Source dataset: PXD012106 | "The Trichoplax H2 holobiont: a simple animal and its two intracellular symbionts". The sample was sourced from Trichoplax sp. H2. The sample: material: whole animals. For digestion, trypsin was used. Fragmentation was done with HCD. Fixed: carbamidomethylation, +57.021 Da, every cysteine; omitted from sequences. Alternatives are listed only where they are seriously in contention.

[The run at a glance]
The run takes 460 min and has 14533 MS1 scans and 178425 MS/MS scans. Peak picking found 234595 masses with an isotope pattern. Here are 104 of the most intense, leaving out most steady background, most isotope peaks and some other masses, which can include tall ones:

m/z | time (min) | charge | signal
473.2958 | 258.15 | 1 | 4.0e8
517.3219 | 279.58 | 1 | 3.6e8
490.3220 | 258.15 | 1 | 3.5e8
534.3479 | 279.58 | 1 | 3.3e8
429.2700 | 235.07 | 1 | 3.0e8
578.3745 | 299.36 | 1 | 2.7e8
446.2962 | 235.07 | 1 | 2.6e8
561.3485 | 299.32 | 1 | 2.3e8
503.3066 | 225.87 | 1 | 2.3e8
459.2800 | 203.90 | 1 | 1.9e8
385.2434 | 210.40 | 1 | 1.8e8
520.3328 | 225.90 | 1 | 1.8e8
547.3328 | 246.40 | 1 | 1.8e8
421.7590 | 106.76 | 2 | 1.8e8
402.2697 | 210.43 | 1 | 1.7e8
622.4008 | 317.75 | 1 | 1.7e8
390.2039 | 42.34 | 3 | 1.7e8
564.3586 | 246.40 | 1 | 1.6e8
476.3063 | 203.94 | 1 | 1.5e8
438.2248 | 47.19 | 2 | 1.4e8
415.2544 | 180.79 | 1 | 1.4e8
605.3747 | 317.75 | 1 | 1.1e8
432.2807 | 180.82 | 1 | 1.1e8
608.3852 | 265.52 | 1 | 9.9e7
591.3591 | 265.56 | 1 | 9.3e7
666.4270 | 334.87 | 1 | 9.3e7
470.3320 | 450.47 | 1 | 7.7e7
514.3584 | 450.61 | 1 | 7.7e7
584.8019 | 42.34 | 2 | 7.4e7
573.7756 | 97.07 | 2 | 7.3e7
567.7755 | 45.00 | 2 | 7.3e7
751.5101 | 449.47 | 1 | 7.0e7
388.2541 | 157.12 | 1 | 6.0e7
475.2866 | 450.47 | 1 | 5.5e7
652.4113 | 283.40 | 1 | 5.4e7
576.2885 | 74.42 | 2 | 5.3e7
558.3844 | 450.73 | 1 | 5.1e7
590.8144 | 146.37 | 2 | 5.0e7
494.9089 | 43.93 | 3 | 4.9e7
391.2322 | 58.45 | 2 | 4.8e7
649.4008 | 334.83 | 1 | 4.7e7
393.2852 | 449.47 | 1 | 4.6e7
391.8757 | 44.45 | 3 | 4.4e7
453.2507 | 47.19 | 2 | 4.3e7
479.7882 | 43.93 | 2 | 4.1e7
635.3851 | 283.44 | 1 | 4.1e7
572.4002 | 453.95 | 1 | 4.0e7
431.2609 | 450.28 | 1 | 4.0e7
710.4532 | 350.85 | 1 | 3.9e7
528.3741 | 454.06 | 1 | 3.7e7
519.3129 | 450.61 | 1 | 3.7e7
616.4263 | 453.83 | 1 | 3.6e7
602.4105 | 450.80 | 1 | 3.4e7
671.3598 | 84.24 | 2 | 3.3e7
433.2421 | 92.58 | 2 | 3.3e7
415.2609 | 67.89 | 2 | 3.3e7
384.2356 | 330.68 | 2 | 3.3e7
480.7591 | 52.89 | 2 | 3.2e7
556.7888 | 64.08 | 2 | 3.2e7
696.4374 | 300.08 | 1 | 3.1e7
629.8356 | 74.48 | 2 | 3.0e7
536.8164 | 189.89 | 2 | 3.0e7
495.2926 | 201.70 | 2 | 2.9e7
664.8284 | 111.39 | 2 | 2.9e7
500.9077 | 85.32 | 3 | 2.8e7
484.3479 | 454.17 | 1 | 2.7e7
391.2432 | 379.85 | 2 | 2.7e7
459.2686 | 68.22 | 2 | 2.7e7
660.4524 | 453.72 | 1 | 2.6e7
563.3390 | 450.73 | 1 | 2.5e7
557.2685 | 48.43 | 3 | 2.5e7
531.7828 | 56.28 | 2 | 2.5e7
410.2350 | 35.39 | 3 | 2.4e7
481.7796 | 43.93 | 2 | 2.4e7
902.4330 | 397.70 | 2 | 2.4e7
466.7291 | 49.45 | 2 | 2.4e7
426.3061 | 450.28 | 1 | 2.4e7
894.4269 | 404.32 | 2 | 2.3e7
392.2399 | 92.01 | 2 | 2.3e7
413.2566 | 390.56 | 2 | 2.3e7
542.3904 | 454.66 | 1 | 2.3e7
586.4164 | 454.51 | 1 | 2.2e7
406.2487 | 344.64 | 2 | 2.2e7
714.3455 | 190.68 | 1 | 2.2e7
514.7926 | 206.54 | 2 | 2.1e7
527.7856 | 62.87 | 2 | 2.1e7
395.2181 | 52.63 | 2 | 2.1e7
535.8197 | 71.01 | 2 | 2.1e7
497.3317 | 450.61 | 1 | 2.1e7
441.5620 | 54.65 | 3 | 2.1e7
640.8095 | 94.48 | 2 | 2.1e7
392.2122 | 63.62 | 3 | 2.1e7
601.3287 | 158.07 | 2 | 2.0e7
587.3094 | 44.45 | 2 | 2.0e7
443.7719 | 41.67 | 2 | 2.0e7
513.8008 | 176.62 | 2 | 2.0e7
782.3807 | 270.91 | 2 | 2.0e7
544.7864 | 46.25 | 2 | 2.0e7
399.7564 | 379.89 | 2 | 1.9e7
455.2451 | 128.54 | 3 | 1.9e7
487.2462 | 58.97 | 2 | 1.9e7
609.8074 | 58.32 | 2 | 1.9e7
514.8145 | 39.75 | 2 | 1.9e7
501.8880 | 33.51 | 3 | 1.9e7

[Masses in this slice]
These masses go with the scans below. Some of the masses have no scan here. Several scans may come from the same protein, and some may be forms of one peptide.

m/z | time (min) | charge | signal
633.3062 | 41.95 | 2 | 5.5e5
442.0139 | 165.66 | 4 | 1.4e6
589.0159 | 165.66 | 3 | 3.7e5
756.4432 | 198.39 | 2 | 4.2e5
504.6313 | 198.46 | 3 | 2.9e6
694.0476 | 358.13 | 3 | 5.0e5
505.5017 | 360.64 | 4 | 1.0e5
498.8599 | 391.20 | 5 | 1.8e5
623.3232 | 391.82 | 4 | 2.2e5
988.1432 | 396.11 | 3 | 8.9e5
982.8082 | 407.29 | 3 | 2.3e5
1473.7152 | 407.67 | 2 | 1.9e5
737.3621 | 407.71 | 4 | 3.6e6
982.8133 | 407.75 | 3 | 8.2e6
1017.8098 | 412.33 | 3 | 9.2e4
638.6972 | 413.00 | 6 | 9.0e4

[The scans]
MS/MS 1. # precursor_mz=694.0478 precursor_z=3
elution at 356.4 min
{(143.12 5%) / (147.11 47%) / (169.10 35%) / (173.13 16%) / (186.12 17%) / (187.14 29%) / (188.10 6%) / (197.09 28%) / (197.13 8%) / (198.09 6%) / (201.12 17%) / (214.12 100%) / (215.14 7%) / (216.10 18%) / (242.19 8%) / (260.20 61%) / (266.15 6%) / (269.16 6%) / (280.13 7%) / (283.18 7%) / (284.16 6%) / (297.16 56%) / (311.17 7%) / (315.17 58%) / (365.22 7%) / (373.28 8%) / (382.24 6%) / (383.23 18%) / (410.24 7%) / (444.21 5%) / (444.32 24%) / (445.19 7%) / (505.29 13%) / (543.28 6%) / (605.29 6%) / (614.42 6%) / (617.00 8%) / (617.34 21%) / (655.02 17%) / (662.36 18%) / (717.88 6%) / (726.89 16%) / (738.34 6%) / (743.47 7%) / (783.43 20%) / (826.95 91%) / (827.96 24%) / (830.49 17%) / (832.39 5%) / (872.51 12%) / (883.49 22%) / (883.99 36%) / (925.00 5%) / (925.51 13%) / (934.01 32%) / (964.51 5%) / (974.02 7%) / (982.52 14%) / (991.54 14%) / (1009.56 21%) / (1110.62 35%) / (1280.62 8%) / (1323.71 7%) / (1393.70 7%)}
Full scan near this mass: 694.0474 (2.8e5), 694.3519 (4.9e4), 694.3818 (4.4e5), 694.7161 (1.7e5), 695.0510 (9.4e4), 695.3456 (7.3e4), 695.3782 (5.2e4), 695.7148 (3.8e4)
Labelled peaks:
m/z 214.12: b2
m/z 826.95: y15++
m/z 260.20: y2
m/z 315.17: b3
m/z 297.16: b3-H2O
m/z 147.11: y1
m/z 883.99: y16++ isotope
m/z 1110.62: y10
m/z 934.01: y17++
m/z 187.14: y3++
m/z 197.09: b2-NH3
m/z 444.32: y4
m/z 883.49: y16++
m/z 1009.56: y9
m/z 783.43: y14++
m/z 216.10: internal NT
m/z 662.36: y12++
m/z 201.12: internal LS
m/z 186.12: a2
m/z 726.89: y13++
m/z 173.13: internal LS-CO
m/z 982.52: y18-NH3++
m/z 505.29: y9++
m/z 872.51: y8
m/z 242.19: y2-H2O
m/z 197.13: internal TL-H2O
m/z 373.28: y3
m/z 1323.71: y12
m/z 743.47: y7
m/z 215.14: internal TL
m/z 410.24: b4-H2O
m/z 614.42: y6
m/z 198.09: internal NT-H2O
m/z 717.88: y13-H2O++
m/z 188.10: internal NT-CO
m/z 444.21: internal SLEN
m/z 925.00: y17-H2O++
Plausible peptides:
1. VNTLSLENVTHEEAVAILK | very high

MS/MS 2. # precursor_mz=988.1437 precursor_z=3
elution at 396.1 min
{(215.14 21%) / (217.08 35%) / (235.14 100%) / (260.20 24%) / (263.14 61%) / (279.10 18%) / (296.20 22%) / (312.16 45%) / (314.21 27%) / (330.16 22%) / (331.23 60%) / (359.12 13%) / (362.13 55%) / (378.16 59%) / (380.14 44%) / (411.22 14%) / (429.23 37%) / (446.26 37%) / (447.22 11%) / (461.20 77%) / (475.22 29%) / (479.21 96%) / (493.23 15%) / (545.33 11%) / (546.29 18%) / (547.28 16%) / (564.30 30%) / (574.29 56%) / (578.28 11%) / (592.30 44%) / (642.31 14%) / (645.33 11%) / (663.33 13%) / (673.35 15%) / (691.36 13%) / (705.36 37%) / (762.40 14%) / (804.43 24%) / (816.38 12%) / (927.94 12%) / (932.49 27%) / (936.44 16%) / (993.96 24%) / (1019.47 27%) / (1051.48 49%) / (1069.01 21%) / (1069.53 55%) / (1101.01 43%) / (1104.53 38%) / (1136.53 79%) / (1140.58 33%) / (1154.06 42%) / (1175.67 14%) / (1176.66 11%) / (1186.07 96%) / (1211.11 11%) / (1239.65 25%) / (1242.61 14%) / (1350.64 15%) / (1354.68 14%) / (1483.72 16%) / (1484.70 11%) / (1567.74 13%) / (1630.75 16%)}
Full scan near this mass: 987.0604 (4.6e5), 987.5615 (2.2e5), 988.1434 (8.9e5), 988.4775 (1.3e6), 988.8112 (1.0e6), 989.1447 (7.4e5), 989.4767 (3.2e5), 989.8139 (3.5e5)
Labelled peaks:
m/z 235.14: a2
m/z 479.21: b4
m/z 1186.07: y21++
m/z 1136.53: y20++
m/z 461.20: b4-H2O
m/z 263.14: b2
m/z 331.23: y3
m/z 378.16: b3
m/z 574.29: b5-H2O
m/z 1069.53: y9
m/z 362.13: internal YDT-H2O
m/z 1051.48: y18++
m/z 312.16: internal DTI-H2O
m/z 380.14: internal YDT
m/z 592.30: b5
m/z 1101.01: y19++
m/z 1154.06: y21-CH4SO++
m/z 1104.53: y20-CH4SO++
m/z 446.26: y4
m/z 429.23: y4-NH3
m/z 705.36: y6
m/z 217.08: internal DT
m/z 1140.58: y10
m/z 564.30: a5
m/z 932.49: y8
m/z 1019.47: y18-CH4SO++
m/z 314.21: y3-NH3
m/z 1239.65: y11
m/z 804.43: y7
m/z 993.96: y17++
m/z 260.20: y2
m/z 330.16: internal DTI
m/z 215.14: internal TI
m/z 1069.01: y19-CH4SO++
m/z 279.10: internal YD
m/z 1483.72: y13
m/z 1630.75: y14
m/z 936.44: y16++
m/z 673.35: b6-H2O
m/z 493.23: internal YDTI
m/z 1350.64: y24++
m/z 1354.68: y12
m/z 1242.61: y22++
m/z 762.40: b7
m/z 691.36: b6
m/z 359.12: internal DDQ
m/z 927.94: y16-NH3++
m/z 545.33: y5
Plausible peptides:
1. VYDTIVAVDDQLM(ox)EDVAHQVCVDALK | very high

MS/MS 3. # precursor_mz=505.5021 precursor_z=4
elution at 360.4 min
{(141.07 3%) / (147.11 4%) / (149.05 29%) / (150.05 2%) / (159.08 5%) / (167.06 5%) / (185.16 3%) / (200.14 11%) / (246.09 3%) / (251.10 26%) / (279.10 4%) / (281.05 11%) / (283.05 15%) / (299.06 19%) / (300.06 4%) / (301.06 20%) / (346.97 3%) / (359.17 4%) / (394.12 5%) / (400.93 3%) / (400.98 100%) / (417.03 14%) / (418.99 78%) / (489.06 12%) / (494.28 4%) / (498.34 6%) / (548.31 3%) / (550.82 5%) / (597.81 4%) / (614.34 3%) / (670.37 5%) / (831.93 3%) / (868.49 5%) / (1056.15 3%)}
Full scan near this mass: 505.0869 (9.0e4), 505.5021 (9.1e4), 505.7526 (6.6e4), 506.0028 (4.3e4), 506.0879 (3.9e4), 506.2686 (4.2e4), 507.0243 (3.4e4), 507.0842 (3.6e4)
Labelled peaks:
m/z 251.10: a2
m/z 394.12: b3
m/z 868.49: y7
m/z 670.37: y11++
m/z 147.11: y1
m/z 279.10: b2
m/z 548.31: y9++
Plausible peptides:
1. DYDASQLMNIVLHKEDK | high

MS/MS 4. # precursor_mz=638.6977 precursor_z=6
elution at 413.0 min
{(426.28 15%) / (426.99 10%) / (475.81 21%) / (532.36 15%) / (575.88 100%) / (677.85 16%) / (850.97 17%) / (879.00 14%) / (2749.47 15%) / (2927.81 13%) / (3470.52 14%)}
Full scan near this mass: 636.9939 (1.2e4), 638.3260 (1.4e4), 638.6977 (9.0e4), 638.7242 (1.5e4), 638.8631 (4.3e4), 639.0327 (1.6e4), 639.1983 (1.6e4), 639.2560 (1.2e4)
Labelled peaks:
m/z 575.88: y10++
m/z 475.81: y8++
m/z 426.28: y7++
m/z 532.36: y9++
Plausible peptides:
1. VNTLSLENVTHEEAVAILKETADVVSLVVVKPRPR with an M+1 precursor | low

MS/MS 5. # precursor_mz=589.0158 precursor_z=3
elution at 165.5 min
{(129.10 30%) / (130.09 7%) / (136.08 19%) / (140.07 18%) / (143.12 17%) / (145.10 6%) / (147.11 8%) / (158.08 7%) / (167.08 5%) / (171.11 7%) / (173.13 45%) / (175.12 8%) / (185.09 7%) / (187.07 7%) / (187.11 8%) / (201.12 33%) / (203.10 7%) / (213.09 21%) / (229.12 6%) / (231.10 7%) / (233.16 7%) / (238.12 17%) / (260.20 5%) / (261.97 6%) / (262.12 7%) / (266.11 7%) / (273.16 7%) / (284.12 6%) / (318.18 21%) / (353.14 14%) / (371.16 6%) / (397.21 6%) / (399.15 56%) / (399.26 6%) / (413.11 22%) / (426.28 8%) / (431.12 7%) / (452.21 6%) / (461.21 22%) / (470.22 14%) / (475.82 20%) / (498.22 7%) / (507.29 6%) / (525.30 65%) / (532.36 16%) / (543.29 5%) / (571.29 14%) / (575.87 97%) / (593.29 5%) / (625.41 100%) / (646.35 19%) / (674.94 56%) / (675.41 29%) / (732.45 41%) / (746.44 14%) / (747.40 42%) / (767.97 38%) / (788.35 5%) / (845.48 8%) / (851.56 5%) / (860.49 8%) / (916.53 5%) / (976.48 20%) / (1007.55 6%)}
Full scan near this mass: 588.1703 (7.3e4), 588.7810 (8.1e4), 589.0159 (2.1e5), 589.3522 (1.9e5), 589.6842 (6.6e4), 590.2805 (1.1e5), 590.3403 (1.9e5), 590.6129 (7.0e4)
Labelled peaks:
m/z 625.41: y11++
m/z 575.87: y10++
m/z 399.15: b4-H2O
m/z 674.94: y12++
m/z 173.13: internal SL-CO
m/z 732.45: y13++
m/z 767.97: y14++
m/z 201.12: internal SL
m/z 213.09: b2-H2O
m/z 475.82: y8++
m/z 532.36: y9++
m/z 187.11: internal VS
m/z 426.28: y7++
m/z 175.12: y1
m/z 231.10: b2
m/z 203.10: a2
m/z 498.22: b5-H2O
m/z 187.07: internal AD
m/z 399.26: internal VVSL
m/z 284.12: b3-H2O
m/z 851.56: y7
Plausible peptides:
1. ETADVVSLVVVKPRPR | very high

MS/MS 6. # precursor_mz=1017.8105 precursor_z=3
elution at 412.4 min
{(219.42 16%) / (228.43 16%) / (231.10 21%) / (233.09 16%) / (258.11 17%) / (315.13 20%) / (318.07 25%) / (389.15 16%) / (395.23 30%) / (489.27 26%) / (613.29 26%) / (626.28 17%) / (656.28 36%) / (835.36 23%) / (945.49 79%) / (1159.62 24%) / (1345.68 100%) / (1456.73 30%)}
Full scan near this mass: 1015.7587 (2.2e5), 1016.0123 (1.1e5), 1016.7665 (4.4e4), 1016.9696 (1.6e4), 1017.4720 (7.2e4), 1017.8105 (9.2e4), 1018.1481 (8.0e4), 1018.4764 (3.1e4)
Labelled peaks:
m/z 1345.68: y12
m/z 945.49: y8
m/z 1456.73: y13-NH3
m/z 489.27: y4
m/z 1159.62: y10
m/z 835.36: b7
m/z 231.10: b2
m/z 315.13: internal QGE
m/z 258.11: internal EQ
m/z 233.09: internal TM
Plausible peptides:
1. TEQEFAEYFTTMVQGETLDDLLENVK with an M+1 precursor | low

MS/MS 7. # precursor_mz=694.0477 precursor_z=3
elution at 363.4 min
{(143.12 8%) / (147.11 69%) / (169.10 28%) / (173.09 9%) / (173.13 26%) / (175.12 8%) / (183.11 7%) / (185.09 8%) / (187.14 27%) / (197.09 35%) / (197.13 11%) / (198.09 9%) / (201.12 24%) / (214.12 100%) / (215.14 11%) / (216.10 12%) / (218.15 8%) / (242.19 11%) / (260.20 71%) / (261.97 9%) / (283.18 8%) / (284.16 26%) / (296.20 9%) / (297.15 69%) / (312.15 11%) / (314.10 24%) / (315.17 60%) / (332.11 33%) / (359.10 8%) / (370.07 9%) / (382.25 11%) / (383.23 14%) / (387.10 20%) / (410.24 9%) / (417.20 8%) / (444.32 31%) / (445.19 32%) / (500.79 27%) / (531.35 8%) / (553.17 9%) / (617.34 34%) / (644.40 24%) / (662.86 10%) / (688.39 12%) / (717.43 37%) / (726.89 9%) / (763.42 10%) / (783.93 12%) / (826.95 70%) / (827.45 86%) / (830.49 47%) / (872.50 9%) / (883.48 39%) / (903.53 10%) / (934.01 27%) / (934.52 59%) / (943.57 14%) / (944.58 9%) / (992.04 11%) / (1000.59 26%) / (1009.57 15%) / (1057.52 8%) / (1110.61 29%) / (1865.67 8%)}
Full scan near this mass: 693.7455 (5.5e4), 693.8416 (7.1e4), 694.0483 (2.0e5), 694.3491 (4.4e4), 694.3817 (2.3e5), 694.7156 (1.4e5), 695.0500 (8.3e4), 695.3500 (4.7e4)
The same precursor as scan 1, but 7 min later. Recurring here: scan 1's y4, y8, y9, y10, y13++, y15++, y16++ and y17++.
Labelled peaks:
m/z 214.12: b2
m/z 827.45: y15++ isotope
m/z 260.20: y2
m/z 826.95: y15++
m/z 147.11: y1
m/z 297.15: b3-H2O
m/z 315.17: b3
m/z 934.52: y17++ isotope
m/z 883.48: y16++
m/z 197.09: b2-NH3
m/z 444.32: y4
m/z 1110.61: y10
m/z 934.01: y17++
m/z 187.14: y3++
m/z 173.13: internal LS-CO
m/z 201.12: internal LS
m/z 1009.57: y9
m/z 216.10: internal NT
m/z 242.19: y2-H2O
m/z 197.13: internal TL-H2O
m/z 215.14: internal TL
m/z 872.50: y8
m/z 410.24: b4-H2O
m/z 726.89: y13++
m/z 198.09: internal NT-H2O
m/z 183.11: internal LS-H2O
Plausible peptides:
1. VNTLSLENVTHEEAVAILK | very high

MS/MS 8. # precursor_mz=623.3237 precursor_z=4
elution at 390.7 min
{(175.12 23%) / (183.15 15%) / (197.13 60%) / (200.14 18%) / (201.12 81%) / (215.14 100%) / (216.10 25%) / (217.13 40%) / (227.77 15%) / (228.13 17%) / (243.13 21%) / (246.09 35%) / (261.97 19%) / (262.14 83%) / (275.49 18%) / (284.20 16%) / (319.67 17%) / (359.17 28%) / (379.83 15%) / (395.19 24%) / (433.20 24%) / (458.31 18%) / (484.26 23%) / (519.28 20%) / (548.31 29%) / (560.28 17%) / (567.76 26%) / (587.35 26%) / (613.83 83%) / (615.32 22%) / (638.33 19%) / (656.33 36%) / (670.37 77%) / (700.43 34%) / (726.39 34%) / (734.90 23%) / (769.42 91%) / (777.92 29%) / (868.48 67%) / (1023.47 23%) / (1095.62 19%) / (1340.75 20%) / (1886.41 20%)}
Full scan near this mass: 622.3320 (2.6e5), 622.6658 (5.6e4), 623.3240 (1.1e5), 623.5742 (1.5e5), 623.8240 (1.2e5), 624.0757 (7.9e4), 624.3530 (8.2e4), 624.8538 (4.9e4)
Compared with scan 3, this peptide measures about 471.29 Da heavier. The peaks in common include scan 3's y7, y9++ and y11++.
Labelled peaks:
m/z 769.42: y6
m/z 613.83: y10++
m/z 262.14: y2
m/z 670.37: y11++
m/z 868.48: y7
m/z 197.13: internal PV
m/z 217.13: a2
m/z 656.33: y5
m/z 246.09: internal MN
m/z 777.92: y13++
m/z 548.31: y9++
m/z 359.17: internal LMN
m/z 567.76: b10-NH3++
m/z 216.10: internal SQ
m/z 1023.47: b9
m/z 519.28: y4
m/z 1095.62: y9
m/z 638.33: y5-H2O
m/z 319.67: y5-H2O++
m/z 228.13: b4-NH3++
Plausible peptides:
1. FPVKDYDASQLMNIVLHKEDK | very high

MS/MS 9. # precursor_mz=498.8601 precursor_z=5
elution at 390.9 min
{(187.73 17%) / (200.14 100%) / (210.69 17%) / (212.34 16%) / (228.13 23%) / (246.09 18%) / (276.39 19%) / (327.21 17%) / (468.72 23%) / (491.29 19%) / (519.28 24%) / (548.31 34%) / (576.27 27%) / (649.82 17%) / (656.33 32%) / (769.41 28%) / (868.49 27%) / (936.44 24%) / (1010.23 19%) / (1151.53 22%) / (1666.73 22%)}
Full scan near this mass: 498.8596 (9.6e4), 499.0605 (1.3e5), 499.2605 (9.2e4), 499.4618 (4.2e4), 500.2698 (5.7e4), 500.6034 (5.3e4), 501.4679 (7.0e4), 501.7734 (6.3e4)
The same neutral mass as scan 8, at another charge and at about the same time. The peaks in common include scan 8's y4, y5, y6, y7 and y9++.
Labelled peaks:
m/z 548.31: y9++
m/z 656.33: y5
m/z 769.41: y6
m/z 576.27: b10++
m/z 868.49: y7
m/z 936.44: b8
m/z 519.28: y4
m/z 468.72: b8++
m/z 228.13: b4-NH3++
m/z 1151.53: b10
m/z 491.29: y8++
m/z 246.09: internal MN
Plausible peptides:
1. FPVKDYDASQLMNIVLHKEDK | high

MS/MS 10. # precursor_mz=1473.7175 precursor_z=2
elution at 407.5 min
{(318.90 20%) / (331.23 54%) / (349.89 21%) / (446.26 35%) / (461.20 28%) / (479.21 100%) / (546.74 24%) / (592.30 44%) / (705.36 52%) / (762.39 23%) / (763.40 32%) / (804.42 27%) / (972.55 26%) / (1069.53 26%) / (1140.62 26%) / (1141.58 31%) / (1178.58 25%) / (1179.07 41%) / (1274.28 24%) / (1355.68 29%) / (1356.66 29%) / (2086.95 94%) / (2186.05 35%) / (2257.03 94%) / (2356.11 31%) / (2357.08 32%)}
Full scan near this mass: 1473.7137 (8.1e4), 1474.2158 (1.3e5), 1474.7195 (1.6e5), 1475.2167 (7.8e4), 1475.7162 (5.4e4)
Compared with scan 2, this peptide measures about 15.99 Da lighter. Shared peaks include that scan's b4, b5, b7, y3, y4, y6, y7 and y9.
Labelled peaks:
m/z 479.21: b4
m/z 331.23: y3
m/z 705.36: y6
m/z 592.30: b5
m/z 446.26: y4
m/z 461.20: b4-H2O
m/z 804.42: y7
m/z 1069.53: y9
m/z 762.39: b7
Plausible peptides:
1. VYDTIVAVDDQLMEDVAHQVCVDALK | high

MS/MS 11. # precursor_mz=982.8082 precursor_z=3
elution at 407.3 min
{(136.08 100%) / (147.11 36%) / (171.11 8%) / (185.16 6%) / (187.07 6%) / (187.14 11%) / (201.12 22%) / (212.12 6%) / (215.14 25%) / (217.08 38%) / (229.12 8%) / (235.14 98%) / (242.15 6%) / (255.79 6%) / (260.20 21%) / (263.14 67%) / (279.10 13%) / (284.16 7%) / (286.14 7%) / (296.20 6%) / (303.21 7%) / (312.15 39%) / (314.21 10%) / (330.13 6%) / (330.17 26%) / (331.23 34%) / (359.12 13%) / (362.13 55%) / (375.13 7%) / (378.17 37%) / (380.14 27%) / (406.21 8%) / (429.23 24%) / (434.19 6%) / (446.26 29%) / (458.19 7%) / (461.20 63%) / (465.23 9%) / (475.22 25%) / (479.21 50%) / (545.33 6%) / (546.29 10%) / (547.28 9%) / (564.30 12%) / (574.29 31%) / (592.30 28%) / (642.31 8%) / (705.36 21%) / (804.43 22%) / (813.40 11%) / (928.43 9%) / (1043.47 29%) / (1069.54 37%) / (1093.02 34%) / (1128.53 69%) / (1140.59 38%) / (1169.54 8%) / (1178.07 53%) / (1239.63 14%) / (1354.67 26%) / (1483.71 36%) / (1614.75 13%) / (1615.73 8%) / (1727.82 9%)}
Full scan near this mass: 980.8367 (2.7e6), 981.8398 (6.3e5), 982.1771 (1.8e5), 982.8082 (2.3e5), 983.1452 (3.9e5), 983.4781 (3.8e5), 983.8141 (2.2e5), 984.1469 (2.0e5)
Same neutral mass as scan 10, in a different charge state and at about the same time. Recurring here: scan 10's b4, b5, y3, y4, y6, y7 and y9.
Labelled peaks:
m/z 136.08: imm(Y)
m/z 235.14: a2
m/z 1128.53: y20++
m/z 263.14: b2
m/z 461.20: b4-H2O
m/z 362.13: internal YDT-H2O
m/z 1178.07: y21++
m/z 479.21: b4
m/z 312.15: internal DTI-H2O
m/z 1140.59: y10
m/z 217.08: internal DT
m/z 378.17: b3
m/z 1069.54: y9
m/z 147.11: y1
m/z 1483.71: y13
m/z 1093.02: y19++
m/z 331.23: y3
m/z 574.29: b5-H2O
m/z 1043.47: y18++
m/z 446.26: y4
m/z 592.30: b5
m/z 380.14: internal YDT
m/z 330.17: internal DTI
m/z 1354.67: y12
m/z 215.14: internal TI
m/z 429.23: y4-NH3
m/z 804.43: y7
m/z 705.36: y6
m/z 260.20: y2
m/z 1239.63: y11
m/z 1614.75: y14
m/z 359.12: internal DDQ
m/z 279.10: internal YD
m/z 564.30: a5
m/z 187.14: internal TI-CO
m/z 314.21: y3-NH3
m/z 1727.82: y15
m/z 1169.54: y21-NH3++
m/z 171.11: internal VA
m/z 458.19: internal VDDQ
m/z 286.14: internal AVD
m/z 375.13: internal CVD
m/z 187.07: internal DA
m/z 330.13: internal VDD
m/z 242.15: internal QL
m/z 545.33: y5
Plausible peptides:
1. VYDTIVAVDDQLMEDVAHQVCVDALK | very high

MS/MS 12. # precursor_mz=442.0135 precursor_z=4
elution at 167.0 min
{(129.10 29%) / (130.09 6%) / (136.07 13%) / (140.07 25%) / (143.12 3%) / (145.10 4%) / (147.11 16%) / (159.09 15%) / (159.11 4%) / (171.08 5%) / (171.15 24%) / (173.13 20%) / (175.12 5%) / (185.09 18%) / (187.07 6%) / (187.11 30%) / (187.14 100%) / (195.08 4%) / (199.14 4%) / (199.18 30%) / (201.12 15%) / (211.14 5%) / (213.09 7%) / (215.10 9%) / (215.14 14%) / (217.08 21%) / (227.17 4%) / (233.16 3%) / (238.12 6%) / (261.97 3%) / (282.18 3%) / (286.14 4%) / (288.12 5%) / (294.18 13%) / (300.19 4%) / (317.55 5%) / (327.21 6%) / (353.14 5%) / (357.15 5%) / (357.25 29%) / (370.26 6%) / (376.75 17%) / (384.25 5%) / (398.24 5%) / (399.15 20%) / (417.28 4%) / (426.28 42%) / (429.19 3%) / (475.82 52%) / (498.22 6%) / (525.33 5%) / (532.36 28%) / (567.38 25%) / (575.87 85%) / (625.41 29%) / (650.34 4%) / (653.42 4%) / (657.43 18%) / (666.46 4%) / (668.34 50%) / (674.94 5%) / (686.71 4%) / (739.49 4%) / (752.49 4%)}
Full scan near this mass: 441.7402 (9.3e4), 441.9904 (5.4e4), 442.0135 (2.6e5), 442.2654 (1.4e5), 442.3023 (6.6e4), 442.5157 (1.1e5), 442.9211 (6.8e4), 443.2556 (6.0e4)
The same neutral mass as scan 5, at another charge. Recurring here: that scan's y1, y7++, y8++, y9++, y10++, y11++ and y12++.
Labelled peaks:
m/z 575.87: y10++
m/z 475.82: y8++
m/z 426.28: y7++
m/z 625.41: y11++
m/z 532.36: y9++
m/z 399.15: b4-H2O
m/z 376.75: y6++
m/z 213.09: b2-H2O
m/z 327.21: y5++
m/z 498.22: b5-H2O
m/z 674.94: y12++
m/z 288.12: internal TAD
m/z 384.25: y10+++
m/z 525.33: y4
m/z 175.12: y1
m/z 317.55: y8+++
m/z 417.28: y11+++
m/z 752.49: y6
m/z 300.19: internal VSL
m/z 653.42: y5
m/z 286.14: internal ADV
m/z 282.18: internal VSL-H2O
Plausible peptides:
1. ETADVVSLVVVKPRPR | very high

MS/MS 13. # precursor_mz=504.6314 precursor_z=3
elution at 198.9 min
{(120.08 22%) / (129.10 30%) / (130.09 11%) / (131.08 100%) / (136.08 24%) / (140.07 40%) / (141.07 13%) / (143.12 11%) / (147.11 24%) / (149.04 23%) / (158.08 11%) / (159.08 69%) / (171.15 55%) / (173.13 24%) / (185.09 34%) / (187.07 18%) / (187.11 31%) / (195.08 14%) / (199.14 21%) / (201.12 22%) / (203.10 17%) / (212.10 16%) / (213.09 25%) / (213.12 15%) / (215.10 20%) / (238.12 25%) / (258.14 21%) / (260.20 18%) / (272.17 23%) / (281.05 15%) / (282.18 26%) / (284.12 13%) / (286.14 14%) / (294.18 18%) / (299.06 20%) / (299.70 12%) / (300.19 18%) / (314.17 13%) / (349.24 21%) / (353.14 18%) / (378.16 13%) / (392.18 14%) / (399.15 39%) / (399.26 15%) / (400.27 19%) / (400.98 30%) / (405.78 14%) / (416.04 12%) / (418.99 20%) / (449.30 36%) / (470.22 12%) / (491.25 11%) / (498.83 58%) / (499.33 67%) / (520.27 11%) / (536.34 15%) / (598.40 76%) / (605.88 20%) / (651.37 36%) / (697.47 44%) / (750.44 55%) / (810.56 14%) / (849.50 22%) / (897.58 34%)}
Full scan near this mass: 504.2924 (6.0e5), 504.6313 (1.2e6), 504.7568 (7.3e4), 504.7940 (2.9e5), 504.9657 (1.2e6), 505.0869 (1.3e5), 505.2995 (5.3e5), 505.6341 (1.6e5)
Against scan 12, the neutral mass is about 253.15 Da lighter. Moved by the same mass, divided by the ion's charge: that scan's y4 to 272.17 (y2 here), y5 to 400.27 (y3 here), y6 to 499.33 (y4 here), y7++ to 299.70 (y5++ here), y8++ to 349.24 (y6++ here).
Labelled peaks:
m/z 598.40: y5
m/z 499.33: y4
m/z 498.83: y9++
m/z 697.47: y6
m/z 399.15: b4-H2O
m/z 449.30: y8++
m/z 897.58: y8
m/z 282.18: internal VSL-H2O
m/z 213.09: b2-H2O
m/z 272.17: y2
m/z 349.24: y6++
m/z 605.88: y11++
m/z 400.27: y3
m/z 300.19: internal VSL
m/z 203.10: a2
m/z 399.26: internal VVSL
m/z 286.14: internal ADV
m/z 810.56: y7
m/z 405.78: y7++
m/z 314.17: internal DVV
m/z 284.12: b3-H2O
m/z 299.70: y5++
Plausible peptides:
1. ETADVVSLVVVKPR | very high

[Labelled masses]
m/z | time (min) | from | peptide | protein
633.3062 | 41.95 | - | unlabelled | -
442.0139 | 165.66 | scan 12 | ETADVVSLVVVKPRPR | Disks large-like protein 1 (A0ACD6BAH5)
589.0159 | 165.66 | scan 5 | ETADVVSLVVVKPRPR | Disks large-like protein 1 (A0ACD6BAH5)
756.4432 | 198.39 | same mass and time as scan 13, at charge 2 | ETADVVSLVVVKPR | Disks large-like protein 1 (A0ACD6BAH5)
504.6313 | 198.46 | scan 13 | ETADVVSLVVVKPR | Disks large-like protein 1 (A0ACD6BAH5)
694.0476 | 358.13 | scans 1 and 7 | VNTLSLENVTHEEAVAILK | Disks large-like protein 1 (A0ACD6BAH5)
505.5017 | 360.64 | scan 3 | DYDASQLMNIVLHKEDK | Disks large-like protein 1 (A0ACD6BAH5)
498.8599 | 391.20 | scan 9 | FPVKDYDASQLMNIVLHKEDK | Disks large-like protein 1 (A0ACD6BAH5)
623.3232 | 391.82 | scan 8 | FPVKDYDASQLMNIVLHKEDK | Disks large-like protein 1 (A0ACD6BAH5)
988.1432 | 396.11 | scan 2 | VYDTIVAVDDQLM(ox)EDVAHQVCVDALK | Disks large-like protein 1 (A0ACD6BAH5)
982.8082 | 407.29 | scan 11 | VYDTIVAVDDQLMEDVAHQVCVDALK | Disks large-like protein 1 (A0ACD6BAH5)
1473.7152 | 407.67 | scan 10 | VYDTIVAVDDQLMEDVAHQVCVDALK | Disks large-like protein 1 (A0ACD6BAH5)
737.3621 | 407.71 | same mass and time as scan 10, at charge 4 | VYDTIVAVDDQLMEDVAHQVCVDALK | Disks large-like protein 1 (A0ACD6BAH5)
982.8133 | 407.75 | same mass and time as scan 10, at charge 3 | VYDTIVAVDDQLMEDVAHQVCVDALK | Disks large-like protein 1 (A0ACD6BAH5)
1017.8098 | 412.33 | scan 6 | TEQEFAEYFTTMVQGETLDDLLENVK with an M+1 precursor (uncertain) | Disks large-like protein 1 (A0ACD6BAH5), if the peptide is right
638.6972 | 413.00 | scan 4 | VNTLSLENVTHEEAVAILKETADVVSLVVVKPRPR with an M+1 precursor (uncertain) | Disks large-like protein 1 (A0ACD6BAH5), if the peptide is right

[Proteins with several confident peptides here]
- Scans 1, 2, 3, 5, 7, 8, 9, 10, 11, 12 and 13: 6 peptides of Disks large-like protein 1 (TrispH2_000924, A0ACD6BAH5, Trichoplax sp.). These scans cover residues 206-231, 244-264 and 311-345 of its 853 residues. Scans 4 and 6 may belong here too.